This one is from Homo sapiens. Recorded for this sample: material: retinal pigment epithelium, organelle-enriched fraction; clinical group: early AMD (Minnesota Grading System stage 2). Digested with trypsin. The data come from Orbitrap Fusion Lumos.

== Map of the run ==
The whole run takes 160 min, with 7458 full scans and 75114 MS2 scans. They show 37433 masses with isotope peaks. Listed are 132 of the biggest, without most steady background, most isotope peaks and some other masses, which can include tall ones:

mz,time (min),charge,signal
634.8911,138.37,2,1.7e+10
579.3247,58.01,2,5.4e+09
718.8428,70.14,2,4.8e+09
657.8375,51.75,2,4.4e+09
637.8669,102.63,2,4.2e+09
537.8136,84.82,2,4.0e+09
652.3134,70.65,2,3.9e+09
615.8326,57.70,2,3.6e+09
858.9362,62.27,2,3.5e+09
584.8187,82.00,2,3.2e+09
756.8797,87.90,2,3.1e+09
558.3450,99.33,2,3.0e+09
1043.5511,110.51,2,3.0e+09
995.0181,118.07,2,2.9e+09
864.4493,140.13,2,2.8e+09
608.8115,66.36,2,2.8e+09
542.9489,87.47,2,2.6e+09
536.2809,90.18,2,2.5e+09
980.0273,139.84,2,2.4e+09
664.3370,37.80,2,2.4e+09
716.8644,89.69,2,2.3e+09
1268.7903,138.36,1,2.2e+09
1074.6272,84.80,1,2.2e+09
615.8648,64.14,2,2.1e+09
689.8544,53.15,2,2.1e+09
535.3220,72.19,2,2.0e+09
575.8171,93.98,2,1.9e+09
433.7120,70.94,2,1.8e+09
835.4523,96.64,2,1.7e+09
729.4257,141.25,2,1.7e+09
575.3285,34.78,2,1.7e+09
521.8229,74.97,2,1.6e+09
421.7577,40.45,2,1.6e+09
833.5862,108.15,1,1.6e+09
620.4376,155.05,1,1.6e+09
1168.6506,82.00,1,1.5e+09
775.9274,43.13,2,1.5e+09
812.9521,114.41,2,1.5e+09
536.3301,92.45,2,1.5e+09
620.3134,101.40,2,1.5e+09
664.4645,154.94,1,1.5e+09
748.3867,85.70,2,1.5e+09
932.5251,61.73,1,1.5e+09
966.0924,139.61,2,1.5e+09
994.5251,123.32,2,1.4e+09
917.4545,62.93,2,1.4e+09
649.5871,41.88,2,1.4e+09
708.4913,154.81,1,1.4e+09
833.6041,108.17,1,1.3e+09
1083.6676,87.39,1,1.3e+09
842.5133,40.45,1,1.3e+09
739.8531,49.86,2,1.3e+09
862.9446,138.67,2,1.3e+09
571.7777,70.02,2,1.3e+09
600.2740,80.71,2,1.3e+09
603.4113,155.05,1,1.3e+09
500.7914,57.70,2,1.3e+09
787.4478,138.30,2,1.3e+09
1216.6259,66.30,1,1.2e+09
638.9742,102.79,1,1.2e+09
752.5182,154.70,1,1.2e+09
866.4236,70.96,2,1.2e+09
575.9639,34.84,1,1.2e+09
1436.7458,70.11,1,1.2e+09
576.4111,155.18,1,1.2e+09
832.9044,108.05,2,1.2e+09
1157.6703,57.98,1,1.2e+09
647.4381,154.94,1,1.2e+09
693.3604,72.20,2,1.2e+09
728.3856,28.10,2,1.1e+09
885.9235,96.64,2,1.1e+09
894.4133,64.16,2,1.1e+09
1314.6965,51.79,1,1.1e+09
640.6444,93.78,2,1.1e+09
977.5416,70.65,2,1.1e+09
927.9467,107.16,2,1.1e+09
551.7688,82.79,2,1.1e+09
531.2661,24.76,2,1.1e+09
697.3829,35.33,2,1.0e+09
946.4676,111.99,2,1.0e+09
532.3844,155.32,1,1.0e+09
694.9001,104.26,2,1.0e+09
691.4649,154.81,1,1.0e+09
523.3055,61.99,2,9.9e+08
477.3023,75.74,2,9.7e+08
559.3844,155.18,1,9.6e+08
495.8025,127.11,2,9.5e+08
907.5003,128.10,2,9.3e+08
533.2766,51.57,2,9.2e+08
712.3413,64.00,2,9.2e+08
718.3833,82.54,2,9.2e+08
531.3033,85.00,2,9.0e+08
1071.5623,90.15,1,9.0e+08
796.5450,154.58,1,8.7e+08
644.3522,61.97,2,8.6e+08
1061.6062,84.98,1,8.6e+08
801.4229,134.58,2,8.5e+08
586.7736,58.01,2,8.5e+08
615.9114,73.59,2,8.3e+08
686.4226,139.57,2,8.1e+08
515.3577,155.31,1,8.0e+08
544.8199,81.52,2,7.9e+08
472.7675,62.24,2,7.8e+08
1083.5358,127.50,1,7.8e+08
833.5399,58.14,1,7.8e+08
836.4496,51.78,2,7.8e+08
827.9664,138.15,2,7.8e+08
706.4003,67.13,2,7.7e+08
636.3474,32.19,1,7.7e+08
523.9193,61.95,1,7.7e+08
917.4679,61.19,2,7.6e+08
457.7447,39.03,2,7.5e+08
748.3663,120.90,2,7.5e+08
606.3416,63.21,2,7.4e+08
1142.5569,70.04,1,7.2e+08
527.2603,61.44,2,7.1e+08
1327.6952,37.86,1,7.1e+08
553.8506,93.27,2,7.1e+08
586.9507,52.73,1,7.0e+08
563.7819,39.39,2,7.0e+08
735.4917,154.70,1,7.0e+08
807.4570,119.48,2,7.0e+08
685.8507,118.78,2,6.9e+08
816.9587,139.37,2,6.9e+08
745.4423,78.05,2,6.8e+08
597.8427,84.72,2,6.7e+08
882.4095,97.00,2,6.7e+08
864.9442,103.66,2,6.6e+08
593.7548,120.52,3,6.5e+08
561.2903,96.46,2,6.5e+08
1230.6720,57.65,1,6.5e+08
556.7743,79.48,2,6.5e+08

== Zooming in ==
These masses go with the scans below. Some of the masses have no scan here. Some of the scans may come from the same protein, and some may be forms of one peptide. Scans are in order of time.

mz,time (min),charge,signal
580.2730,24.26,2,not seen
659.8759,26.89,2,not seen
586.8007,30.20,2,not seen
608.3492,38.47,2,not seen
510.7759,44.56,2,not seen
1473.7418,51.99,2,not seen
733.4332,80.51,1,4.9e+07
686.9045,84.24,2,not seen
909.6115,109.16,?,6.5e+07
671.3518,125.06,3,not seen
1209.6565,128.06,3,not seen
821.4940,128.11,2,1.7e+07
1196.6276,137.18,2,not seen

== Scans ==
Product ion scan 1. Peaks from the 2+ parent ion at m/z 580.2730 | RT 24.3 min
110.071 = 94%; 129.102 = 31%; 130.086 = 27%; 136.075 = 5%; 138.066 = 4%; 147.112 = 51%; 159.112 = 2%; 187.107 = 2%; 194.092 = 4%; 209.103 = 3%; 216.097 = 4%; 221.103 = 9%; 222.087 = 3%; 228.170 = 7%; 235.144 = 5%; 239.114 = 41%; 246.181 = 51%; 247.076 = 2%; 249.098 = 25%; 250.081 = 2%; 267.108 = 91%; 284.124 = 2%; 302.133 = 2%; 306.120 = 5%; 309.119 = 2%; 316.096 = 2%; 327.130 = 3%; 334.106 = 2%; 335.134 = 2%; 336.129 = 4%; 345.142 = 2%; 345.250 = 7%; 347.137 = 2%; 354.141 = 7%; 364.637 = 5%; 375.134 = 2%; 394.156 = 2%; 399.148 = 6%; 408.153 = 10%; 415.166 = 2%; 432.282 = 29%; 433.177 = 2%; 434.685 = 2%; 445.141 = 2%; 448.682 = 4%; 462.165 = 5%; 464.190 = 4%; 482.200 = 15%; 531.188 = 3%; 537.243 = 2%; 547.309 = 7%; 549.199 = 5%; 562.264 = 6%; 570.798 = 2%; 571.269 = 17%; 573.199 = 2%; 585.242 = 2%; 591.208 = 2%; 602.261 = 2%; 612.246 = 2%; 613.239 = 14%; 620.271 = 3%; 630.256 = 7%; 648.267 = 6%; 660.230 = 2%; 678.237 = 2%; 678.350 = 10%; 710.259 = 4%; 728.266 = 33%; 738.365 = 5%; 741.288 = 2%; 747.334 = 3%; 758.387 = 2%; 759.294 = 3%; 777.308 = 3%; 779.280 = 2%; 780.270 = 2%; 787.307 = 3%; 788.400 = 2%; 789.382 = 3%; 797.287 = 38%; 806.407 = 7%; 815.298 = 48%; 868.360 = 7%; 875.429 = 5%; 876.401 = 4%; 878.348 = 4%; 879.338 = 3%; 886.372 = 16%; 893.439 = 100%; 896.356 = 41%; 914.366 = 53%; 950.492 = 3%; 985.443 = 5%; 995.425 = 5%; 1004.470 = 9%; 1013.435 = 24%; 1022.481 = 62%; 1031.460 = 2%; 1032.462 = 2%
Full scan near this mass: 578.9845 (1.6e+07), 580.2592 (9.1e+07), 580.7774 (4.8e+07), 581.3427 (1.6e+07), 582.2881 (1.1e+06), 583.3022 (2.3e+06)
Marked peaks:
147.112  y1 +K
246.181  y2 +V
345.250  y3 +V
432.282  y4 +S
547.309  y5 +D
678.350  y6 +M
806.407  y7 +Q
893.439  y8 +S
1022.481  y9 +E
267.108  b2 +HE
354.141  b3 +S
482.200  b4 +Q
613.239  b5 +M
728.266  b6 +D
364.637  b6++
815.298  b7 +S
408.153  b7++
914.366  b8 +V
1013.435  b9 +V
129.102  y1-H2O
130.086  y1-NH3
228.170  y2-H2O
788.400  y7-H2O
789.382  y7-NH3
875.429  y8-H2O
1004.470  y9-H2O
249.098  b2-H2O
336.129  b3-H2O
464.190  b4-H2O
710.259  b6-H2O
797.287  b7-H2O
399.148  b7-H2O++
896.356  b8-H2O
448.682  b8-H2O++
995.425  b9-H2O
239.114  a2
585.242  a5
787.307  a7
886.372  a8
985.443  a9
571.269  parent-H2O++
159.112  SV-CO internal
187.107  SV internal
216.097  SQ internal
247.076  MD internal
284.124  DSV-H2O internal
302.133  DSV internal
316.096  MDS-H2O internal
327.130  ESQ-H2O internal
334.106  MDS internal
345.142  ESQ internal
347.137  SQM internal
375.134  QMD internal
433.177  MDSV internal
462.165  SQMD internal
110.071  immonium H
Call: HESQMDSVVK (high, 99%)
Protein: Receptor expression-enhancing protein 5 (REEP5, Q00765)

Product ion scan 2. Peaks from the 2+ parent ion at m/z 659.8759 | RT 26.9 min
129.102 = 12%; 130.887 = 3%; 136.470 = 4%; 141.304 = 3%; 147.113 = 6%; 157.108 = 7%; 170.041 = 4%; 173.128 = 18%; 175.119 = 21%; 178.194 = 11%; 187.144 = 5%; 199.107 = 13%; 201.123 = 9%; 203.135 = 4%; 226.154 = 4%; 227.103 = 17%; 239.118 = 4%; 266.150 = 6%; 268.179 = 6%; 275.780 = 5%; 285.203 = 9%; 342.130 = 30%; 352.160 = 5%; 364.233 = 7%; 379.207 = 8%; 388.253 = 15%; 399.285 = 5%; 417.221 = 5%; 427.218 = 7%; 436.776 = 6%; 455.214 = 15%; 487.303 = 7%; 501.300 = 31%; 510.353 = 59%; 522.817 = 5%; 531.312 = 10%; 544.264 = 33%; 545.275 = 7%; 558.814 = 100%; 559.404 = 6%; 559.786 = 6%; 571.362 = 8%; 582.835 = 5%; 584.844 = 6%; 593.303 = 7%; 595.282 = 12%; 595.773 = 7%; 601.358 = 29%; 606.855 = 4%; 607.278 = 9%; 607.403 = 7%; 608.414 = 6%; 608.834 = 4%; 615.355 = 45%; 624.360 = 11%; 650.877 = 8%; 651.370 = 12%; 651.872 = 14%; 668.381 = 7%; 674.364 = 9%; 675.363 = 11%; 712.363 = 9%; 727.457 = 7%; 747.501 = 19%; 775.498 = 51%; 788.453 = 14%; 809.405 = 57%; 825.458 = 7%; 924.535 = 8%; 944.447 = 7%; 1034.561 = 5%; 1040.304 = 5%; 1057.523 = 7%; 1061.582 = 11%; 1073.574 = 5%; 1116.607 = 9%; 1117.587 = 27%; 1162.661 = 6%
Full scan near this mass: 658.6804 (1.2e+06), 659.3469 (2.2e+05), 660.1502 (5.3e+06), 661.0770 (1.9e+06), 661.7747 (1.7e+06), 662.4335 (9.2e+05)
Marked peaks:
544.264  y5
712.363  y7 +PA
809.405  y8 +P
1034.561  y10 +PK
1162.661  y11 +K
285.203  b2 +RK
510.353  b4 +PK
607.403  b5 +P
775.498  b7 +PA
388.253  b7++
436.776  b8++ +P
501.300  b9++ +E
1116.607  b10 +D
558.814  b10++
615.355  b11++ +L
268.179  b2-NH3
747.501  a7
650.877  parent-H2O++
651.370  parent-NH3++
199.107  PE-CO internal
226.154  KP internal
227.103  PE internal
266.150  PPA internal
342.130  PED internal
455.214  PEDL internal
607.278  PPAPED internal
651.872  parent-NH3++ M+1
Call: RKPKPPAPEDLA (high, 99%)
Protein: Long-chain-fatty-acid--CoA ligase 1 (ACSL1, P33121)

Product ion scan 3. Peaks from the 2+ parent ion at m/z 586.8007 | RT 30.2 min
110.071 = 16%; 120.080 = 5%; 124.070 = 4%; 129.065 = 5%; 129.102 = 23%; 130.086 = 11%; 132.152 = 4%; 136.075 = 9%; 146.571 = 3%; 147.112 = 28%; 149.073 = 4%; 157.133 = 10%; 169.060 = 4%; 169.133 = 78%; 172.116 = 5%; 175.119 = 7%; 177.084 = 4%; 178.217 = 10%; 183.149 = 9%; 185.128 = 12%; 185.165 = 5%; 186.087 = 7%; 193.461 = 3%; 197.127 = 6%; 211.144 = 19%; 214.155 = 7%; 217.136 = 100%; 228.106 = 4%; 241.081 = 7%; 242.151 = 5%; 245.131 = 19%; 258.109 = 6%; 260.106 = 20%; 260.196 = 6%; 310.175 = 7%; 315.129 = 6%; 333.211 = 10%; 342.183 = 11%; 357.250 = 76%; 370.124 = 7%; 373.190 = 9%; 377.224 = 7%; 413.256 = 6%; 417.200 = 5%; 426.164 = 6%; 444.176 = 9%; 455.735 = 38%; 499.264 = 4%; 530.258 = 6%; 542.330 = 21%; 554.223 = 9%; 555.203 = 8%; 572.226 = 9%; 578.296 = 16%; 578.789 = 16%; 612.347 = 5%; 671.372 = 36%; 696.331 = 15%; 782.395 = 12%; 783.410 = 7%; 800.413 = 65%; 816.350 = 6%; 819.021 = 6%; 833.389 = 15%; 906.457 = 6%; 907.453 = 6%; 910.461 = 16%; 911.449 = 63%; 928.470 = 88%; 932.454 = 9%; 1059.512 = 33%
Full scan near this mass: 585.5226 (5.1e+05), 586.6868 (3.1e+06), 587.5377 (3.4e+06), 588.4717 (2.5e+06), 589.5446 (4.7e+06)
Marked peaks:
147.112  y1 +K
260.196  y2 +L
357.250  y3 +P
542.330  y5 +GQ
671.372  y6 +E
800.413  y7 +E
928.470  y8 +Q
1059.512  y9 +M
530.258  y9++
245.131  b2 +IM
373.190  b3 +Q
816.350  b7
129.102  y1-H2O
130.086  y1-NH3
782.395  y7-H2O
910.461  y8-H2O
911.449  y8-NH3
455.735  y8-H2O++
217.136  a2
183.149  PL-CO internal
186.087  GQ internal
211.144  PL internal
258.109  QE internal
260.106  MQ internal
315.129  EGQ internal
Call: IMQEEGQPLK (high, 99%)
Protein: PAT complex subunit CCDC47 (CCDC47, Q96A33)

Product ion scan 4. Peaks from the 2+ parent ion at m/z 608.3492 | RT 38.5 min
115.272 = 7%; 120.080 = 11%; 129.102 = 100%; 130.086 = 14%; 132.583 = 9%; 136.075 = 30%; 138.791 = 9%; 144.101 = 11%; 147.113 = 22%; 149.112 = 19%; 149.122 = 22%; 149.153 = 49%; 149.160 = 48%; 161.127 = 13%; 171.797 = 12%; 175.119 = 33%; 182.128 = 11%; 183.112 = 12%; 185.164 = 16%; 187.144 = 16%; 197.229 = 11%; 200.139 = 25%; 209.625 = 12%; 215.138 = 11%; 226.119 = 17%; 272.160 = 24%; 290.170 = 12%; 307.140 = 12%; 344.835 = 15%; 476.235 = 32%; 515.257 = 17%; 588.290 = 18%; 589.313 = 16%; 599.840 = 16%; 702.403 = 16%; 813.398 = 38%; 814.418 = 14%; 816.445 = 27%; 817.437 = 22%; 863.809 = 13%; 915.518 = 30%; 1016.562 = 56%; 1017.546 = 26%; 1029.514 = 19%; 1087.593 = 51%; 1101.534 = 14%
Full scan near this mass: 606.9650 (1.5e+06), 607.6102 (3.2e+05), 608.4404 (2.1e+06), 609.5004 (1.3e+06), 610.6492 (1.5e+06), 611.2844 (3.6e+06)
Marked peaks:
147.113  y1 +K
290.170  y2 +E[+14.0157]
476.235  y4 +GE
589.313  y5 +L
702.403  y6 +L
816.445  y7 +N
915.518  y8 +V
1016.562  y9 +T
1087.593  y10 +A
200.139  b2 +KA
129.102  y1-H2O
130.086  y1-NH3
272.160  y2-H2O
182.128  b2-H2O
183.112  b2-NH3
599.840  parent-NH3++
Call: KATVNLLGEE[+14.0157]K (fairly high, 90%)
Protein: Receptor expression-enhancing protein 5 (REEP5, Q00765)

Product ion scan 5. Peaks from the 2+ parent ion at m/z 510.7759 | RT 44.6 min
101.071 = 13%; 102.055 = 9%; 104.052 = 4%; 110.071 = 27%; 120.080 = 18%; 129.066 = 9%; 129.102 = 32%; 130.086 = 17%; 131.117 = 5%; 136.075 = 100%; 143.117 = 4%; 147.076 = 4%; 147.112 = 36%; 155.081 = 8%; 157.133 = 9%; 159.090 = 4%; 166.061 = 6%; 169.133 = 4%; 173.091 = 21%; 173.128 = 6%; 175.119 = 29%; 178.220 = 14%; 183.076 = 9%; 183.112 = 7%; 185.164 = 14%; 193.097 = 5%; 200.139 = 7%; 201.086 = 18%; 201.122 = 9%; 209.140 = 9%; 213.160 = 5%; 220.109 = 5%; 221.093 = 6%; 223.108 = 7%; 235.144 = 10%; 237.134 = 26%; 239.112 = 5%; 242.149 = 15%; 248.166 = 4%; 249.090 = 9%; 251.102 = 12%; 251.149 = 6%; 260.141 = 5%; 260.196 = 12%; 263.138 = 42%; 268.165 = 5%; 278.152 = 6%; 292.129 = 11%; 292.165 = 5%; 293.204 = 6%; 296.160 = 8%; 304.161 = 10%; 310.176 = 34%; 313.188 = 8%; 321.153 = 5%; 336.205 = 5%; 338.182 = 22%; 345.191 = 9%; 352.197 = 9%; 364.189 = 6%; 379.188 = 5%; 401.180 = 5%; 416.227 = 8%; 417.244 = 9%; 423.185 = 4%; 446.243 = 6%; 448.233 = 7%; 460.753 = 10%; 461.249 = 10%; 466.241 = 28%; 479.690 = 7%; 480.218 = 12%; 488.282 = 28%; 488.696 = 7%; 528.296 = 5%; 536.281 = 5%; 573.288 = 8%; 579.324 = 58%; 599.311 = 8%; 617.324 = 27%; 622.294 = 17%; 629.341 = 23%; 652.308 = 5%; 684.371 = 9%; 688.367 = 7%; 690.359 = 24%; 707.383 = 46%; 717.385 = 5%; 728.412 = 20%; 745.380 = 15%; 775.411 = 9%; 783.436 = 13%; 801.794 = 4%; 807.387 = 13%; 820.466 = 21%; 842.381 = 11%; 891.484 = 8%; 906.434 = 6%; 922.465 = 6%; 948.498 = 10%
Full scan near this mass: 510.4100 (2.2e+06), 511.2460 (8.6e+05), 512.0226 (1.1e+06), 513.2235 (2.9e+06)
Marked peaks:
175.119  y1 +R
338.182  y2 +Y
466.241  y3 +Q
579.324  y4 +L
707.383  y5 +Q
820.466  y6 +L
201.086  b2 +EA
321.153  y2-NH3
448.233  y3-H2O
690.359  y5-NH3
183.076  b2-H2O
296.160  b3-H2O
102.055  a1
173.091  a2
313.188  ALQ internal
101.071  immonium Q
136.075  immonium Y
Call: EALQLQYR (high, 99%)
Protein: Protein hinderin (KIAA1328, Q86T90)

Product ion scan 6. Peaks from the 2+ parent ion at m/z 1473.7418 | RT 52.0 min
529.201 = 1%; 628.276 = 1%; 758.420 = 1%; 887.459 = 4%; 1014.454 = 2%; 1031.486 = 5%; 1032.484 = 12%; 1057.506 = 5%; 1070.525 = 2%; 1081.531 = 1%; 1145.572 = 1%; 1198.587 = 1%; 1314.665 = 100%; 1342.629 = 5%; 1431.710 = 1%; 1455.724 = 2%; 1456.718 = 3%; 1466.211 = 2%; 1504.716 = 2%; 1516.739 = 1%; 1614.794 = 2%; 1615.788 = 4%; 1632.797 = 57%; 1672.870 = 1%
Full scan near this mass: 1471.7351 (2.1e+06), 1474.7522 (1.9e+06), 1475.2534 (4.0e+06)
Marked peaks:
1672.870  y15
Call: YPSSEDGIQVVVIDGNQGRVVSHTSFR (very low, 25%)

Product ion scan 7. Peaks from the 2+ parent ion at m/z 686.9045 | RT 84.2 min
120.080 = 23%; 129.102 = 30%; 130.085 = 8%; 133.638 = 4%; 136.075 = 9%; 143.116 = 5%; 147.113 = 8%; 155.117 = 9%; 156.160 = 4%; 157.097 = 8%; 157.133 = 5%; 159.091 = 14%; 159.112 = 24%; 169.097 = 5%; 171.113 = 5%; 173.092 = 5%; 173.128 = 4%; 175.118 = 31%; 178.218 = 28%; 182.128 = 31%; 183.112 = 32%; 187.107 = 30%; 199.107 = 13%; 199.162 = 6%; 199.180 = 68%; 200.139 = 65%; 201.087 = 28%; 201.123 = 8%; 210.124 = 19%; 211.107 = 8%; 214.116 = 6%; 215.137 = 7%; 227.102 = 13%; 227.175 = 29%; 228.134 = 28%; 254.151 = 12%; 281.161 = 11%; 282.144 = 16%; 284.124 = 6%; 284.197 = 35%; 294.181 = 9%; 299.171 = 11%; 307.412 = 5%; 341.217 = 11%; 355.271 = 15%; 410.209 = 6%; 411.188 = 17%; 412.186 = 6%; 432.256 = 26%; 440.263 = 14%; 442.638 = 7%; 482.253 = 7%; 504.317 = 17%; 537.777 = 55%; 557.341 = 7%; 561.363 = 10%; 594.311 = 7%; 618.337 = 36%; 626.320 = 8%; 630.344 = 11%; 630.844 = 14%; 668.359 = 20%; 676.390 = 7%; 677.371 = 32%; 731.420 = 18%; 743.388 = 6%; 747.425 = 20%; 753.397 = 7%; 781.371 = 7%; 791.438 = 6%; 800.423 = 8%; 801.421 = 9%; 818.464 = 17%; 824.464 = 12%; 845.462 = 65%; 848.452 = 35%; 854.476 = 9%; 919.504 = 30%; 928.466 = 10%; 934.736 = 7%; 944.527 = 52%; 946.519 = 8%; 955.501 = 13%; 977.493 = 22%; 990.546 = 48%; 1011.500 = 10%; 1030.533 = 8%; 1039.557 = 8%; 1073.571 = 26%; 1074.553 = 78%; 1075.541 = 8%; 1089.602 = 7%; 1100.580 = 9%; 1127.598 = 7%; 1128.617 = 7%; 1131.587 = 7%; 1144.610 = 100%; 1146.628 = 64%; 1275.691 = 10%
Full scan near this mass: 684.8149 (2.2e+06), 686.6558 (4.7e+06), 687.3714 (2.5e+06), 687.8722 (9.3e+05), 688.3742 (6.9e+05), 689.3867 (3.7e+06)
Marked peaks:
147.113  y1 +K
561.363  y5
676.390  y6 +D
747.425  y7 +A
818.464  y8 +A
919.504  y9 +T
990.546  y10 +A
1089.602  y11 +V
1146.628  y12 +G
227.175  b2 +LI
284.197  b3 +G
129.102  y1-H2O
130.085  y1-NH3
801.421  y8-NH3
1128.617  y12-H2O
199.180  a2
228.134  GVA internal
341.217  IGVA internal
Call: LIGVATAADTLVTK (high, 99%)
Protein: Palmitoyl-protein thioesterase ABHD10, mitochondrial (ABHD10, Q9NUJ1)

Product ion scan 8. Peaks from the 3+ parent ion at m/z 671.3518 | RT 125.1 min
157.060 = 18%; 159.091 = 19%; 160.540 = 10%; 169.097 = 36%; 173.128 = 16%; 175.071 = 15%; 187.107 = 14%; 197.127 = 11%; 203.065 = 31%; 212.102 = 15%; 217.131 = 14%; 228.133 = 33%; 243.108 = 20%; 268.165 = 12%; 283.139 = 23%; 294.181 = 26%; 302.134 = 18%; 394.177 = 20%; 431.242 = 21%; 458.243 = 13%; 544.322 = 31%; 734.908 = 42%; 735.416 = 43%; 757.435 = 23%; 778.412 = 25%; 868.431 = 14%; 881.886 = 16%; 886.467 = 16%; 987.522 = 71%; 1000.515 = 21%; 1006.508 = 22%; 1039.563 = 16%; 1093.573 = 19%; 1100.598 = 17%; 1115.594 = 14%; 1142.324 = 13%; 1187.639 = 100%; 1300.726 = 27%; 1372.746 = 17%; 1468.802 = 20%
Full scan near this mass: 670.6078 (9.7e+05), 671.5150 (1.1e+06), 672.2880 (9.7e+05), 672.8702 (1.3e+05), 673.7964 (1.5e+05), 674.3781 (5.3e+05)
Marked peaks:
294.181  y2 +FK
431.242  y3 +H
544.322  y4 +L
757.435  y6 +NV
886.467  y7 +E
987.522  y8 +T
1100.598  y9 +I
1187.639  y10 +S
1300.726  y11 +I
1468.802  y13 +PA
734.908  y13++
203.065  b2 +SD
302.134  b3 +V
175.071  a2
169.097  PA internal
212.102  NP internal
228.133  VQ internal
243.108  QN internal
283.139  NPA internal
735.416  y13++ M+1
Call: SDVQNPAISITENVLHFK (high, 99%)
Protein: Very-long-chain (3R)-3-hydroxyacyl-CoA dehydratase 3 (HACD3, Q9P035)

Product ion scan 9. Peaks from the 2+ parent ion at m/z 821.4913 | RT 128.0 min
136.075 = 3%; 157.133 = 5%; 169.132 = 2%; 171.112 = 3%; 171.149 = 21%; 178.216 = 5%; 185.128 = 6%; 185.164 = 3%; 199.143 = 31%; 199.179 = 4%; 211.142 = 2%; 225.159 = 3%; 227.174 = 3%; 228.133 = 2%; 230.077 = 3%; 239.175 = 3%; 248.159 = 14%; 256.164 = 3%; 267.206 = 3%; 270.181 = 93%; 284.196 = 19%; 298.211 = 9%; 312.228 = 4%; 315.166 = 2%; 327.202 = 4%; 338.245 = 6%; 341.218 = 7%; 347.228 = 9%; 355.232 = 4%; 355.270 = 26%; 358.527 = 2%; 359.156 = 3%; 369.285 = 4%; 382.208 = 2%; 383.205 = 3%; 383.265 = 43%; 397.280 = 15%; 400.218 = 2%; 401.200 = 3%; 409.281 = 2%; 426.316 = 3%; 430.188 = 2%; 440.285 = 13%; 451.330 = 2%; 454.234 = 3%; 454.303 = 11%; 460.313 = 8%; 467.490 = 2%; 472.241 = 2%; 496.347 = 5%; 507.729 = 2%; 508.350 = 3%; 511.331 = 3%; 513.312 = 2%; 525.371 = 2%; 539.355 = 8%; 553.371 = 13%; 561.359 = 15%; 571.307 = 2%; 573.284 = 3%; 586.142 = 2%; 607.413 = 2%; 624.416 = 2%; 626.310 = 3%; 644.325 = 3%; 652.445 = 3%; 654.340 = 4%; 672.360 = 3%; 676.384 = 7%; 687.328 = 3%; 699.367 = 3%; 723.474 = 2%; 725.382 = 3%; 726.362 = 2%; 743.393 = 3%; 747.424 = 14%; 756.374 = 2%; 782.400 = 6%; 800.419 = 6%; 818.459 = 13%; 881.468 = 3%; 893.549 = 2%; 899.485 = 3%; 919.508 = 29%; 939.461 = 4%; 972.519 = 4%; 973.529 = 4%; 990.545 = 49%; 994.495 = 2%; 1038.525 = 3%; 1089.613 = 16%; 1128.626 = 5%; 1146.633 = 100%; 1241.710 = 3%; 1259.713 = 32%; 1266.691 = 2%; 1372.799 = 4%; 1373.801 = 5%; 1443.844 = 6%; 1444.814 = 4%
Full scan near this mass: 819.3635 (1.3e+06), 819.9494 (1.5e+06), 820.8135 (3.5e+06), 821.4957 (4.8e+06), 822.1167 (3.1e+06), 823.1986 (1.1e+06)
Compared with scan 7, the neutral mass is about 269.17 Da heavier. The peaks in common include scan 7's y5, y6, y7, y8, y9, y10, y11 and y12. Moved by the same mass: that scan's b2 to 496.347 (b5 here), b3 to 553.371 (b6 here).
Marked peaks:
248.159  y2 +TK
347.228  y3 +V
460.313  y4 +L
561.359  y5 +T
676.384  y6 +D
747.424  y7 +A
818.459  y8 +A
919.508  y9 +T
990.545  y10 +A
1089.613  y11 +V
1146.633  y12 +G
1259.713  y13 +I
1372.799  y14 +L
1443.844  y15 +A
199.143  b2 +VV
270.181  b3 +A
383.265  b4 +L
496.347  b5 +I
553.371  b6 +G
723.474  b8 +VA
1128.626  y12-H2O
1241.710  y13-H2O
171.149  a2
355.270  a4
525.371  a6
157.133  AL-CO internal
171.112  VA internal
185.128  AL internal
199.179  LI-CO internal
227.174  LI internal
228.133  GVA internal
284.196  VAL internal
298.211  ALI internal
315.166  ATAA internal
341.218  IGVA internal
355.232  ALIG internal
359.156  TAAD internal
397.280  VALI internal
401.200  ADTL internal
1373.801  y14 M+1
Call: VVALIGVATAADTLVTK (high, 99%)
Protein: Palmitoyl-protein thioesterase ABHD10, mitochondrial (ABHD10, Q9NUJ1)

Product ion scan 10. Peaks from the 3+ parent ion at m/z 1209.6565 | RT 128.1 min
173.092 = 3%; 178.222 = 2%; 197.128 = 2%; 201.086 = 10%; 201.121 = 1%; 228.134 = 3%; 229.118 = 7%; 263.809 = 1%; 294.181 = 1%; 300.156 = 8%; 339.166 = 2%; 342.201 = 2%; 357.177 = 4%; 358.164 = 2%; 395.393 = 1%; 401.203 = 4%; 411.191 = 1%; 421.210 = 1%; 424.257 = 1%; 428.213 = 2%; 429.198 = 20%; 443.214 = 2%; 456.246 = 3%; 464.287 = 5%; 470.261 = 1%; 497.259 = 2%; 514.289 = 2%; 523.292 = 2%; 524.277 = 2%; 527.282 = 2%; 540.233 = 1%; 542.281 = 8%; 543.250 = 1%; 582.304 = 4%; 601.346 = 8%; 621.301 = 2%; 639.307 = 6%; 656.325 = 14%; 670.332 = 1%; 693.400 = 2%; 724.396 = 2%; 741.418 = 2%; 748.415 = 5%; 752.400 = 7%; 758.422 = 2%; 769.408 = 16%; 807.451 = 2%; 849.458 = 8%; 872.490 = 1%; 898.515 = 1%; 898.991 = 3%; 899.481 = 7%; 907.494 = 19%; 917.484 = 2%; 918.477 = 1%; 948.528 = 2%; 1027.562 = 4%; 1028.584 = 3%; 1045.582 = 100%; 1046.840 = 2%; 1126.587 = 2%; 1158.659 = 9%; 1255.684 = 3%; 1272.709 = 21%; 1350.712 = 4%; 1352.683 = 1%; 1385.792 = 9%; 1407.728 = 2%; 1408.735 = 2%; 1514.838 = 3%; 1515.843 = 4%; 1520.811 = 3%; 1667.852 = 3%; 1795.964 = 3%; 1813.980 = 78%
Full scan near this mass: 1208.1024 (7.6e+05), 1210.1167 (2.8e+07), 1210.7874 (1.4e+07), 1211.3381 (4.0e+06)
Marked peaks:
294.181  y2 +FK
464.287  y4 +VA
601.346  y5 +H
748.415  y6 +F
1126.587  y10
898.515  y16++
1028.584  y18++ +FL
229.118  b2 +DL
899.481  b9
582.304  b11++ +YT
1272.709  y22-H2O++
201.121  a2
Call: DLGDKGLISYTEYLFLLTILTKPHSGFHVAFK isolated at M+3 (fairly high, 90%)
Protein: Calcium uptake protein 2, mitochondrial (MICU2, Q8IYU8)

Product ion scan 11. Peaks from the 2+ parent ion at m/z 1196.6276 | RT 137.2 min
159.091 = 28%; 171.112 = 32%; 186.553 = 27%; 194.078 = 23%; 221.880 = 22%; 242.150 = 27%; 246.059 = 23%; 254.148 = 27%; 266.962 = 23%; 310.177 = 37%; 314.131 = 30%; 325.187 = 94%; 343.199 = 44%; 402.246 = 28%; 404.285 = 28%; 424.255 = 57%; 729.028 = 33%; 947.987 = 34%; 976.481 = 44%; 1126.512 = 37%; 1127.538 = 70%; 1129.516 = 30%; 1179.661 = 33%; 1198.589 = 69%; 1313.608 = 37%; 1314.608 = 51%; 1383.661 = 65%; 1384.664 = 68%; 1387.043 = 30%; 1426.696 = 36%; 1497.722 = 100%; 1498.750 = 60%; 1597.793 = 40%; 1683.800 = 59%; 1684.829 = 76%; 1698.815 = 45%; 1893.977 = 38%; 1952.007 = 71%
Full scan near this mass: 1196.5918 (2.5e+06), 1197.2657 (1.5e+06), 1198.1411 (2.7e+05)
Marked peaks:
310.177  y2 +YK
1127.538  y9
1198.589  y10 +A
1313.608  y11 +D
1426.696  y12 +I
1497.722  y13 +A
1893.977  y17
171.112  b2 +AV
242.150  b3 +A
343.199  b4 +T
325.187  b4-H2O
424.255  b5-H2O
254.148  VGP internal
1314.608  y11 M+1
Call: AVATVGPISVAIDAGHESFLFYK (fairly high, 90%)
Protein: Procathepsin L (CTSL, P07711)

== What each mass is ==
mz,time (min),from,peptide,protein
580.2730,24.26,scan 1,HESQMDSVVK,REEP5
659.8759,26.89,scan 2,RKPKPPAPEDLA,ACSL1
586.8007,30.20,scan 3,IMQEEGQPLK,CCDC47
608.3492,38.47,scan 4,KATVNLLGEE[+14.0157]K,REEP5
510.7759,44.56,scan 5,EALQLQYR,KIAA1328
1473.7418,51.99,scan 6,YPSSEDGIQVVVIDGNQGRVVSHTSFR (only a guess),-
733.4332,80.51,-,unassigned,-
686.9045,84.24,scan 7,LIGVATAADTLVTK,ABHD10
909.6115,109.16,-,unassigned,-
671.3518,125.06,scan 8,SDVQNPAISITENVLHFK,HACD3
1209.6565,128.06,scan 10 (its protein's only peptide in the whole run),DLGDKGLISYTEYLFLLTILTKPHSGFHVAFK isolated at M+3,MICU2 (rests on one peptide)
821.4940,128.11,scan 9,VVALIGVATAADTLVTK,ABHD10
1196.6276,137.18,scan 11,AVATVGPISVAIDAGHESFLFYK,CTSL

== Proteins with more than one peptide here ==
- Scans 1 and 4: 2 peptides of Receptor expression-enhancing protein 5 (REEP5, Q00765). These scans cover residues 148-157 and 176-186 of its 189 residues.
- Scans 7 and 9: 2 peptides of Palmitoyl-protein thioesterase ABHD10, mitochondrial (ABHD10, Q9NUJ1). These scans cover residues 169-185 of its 306 residues.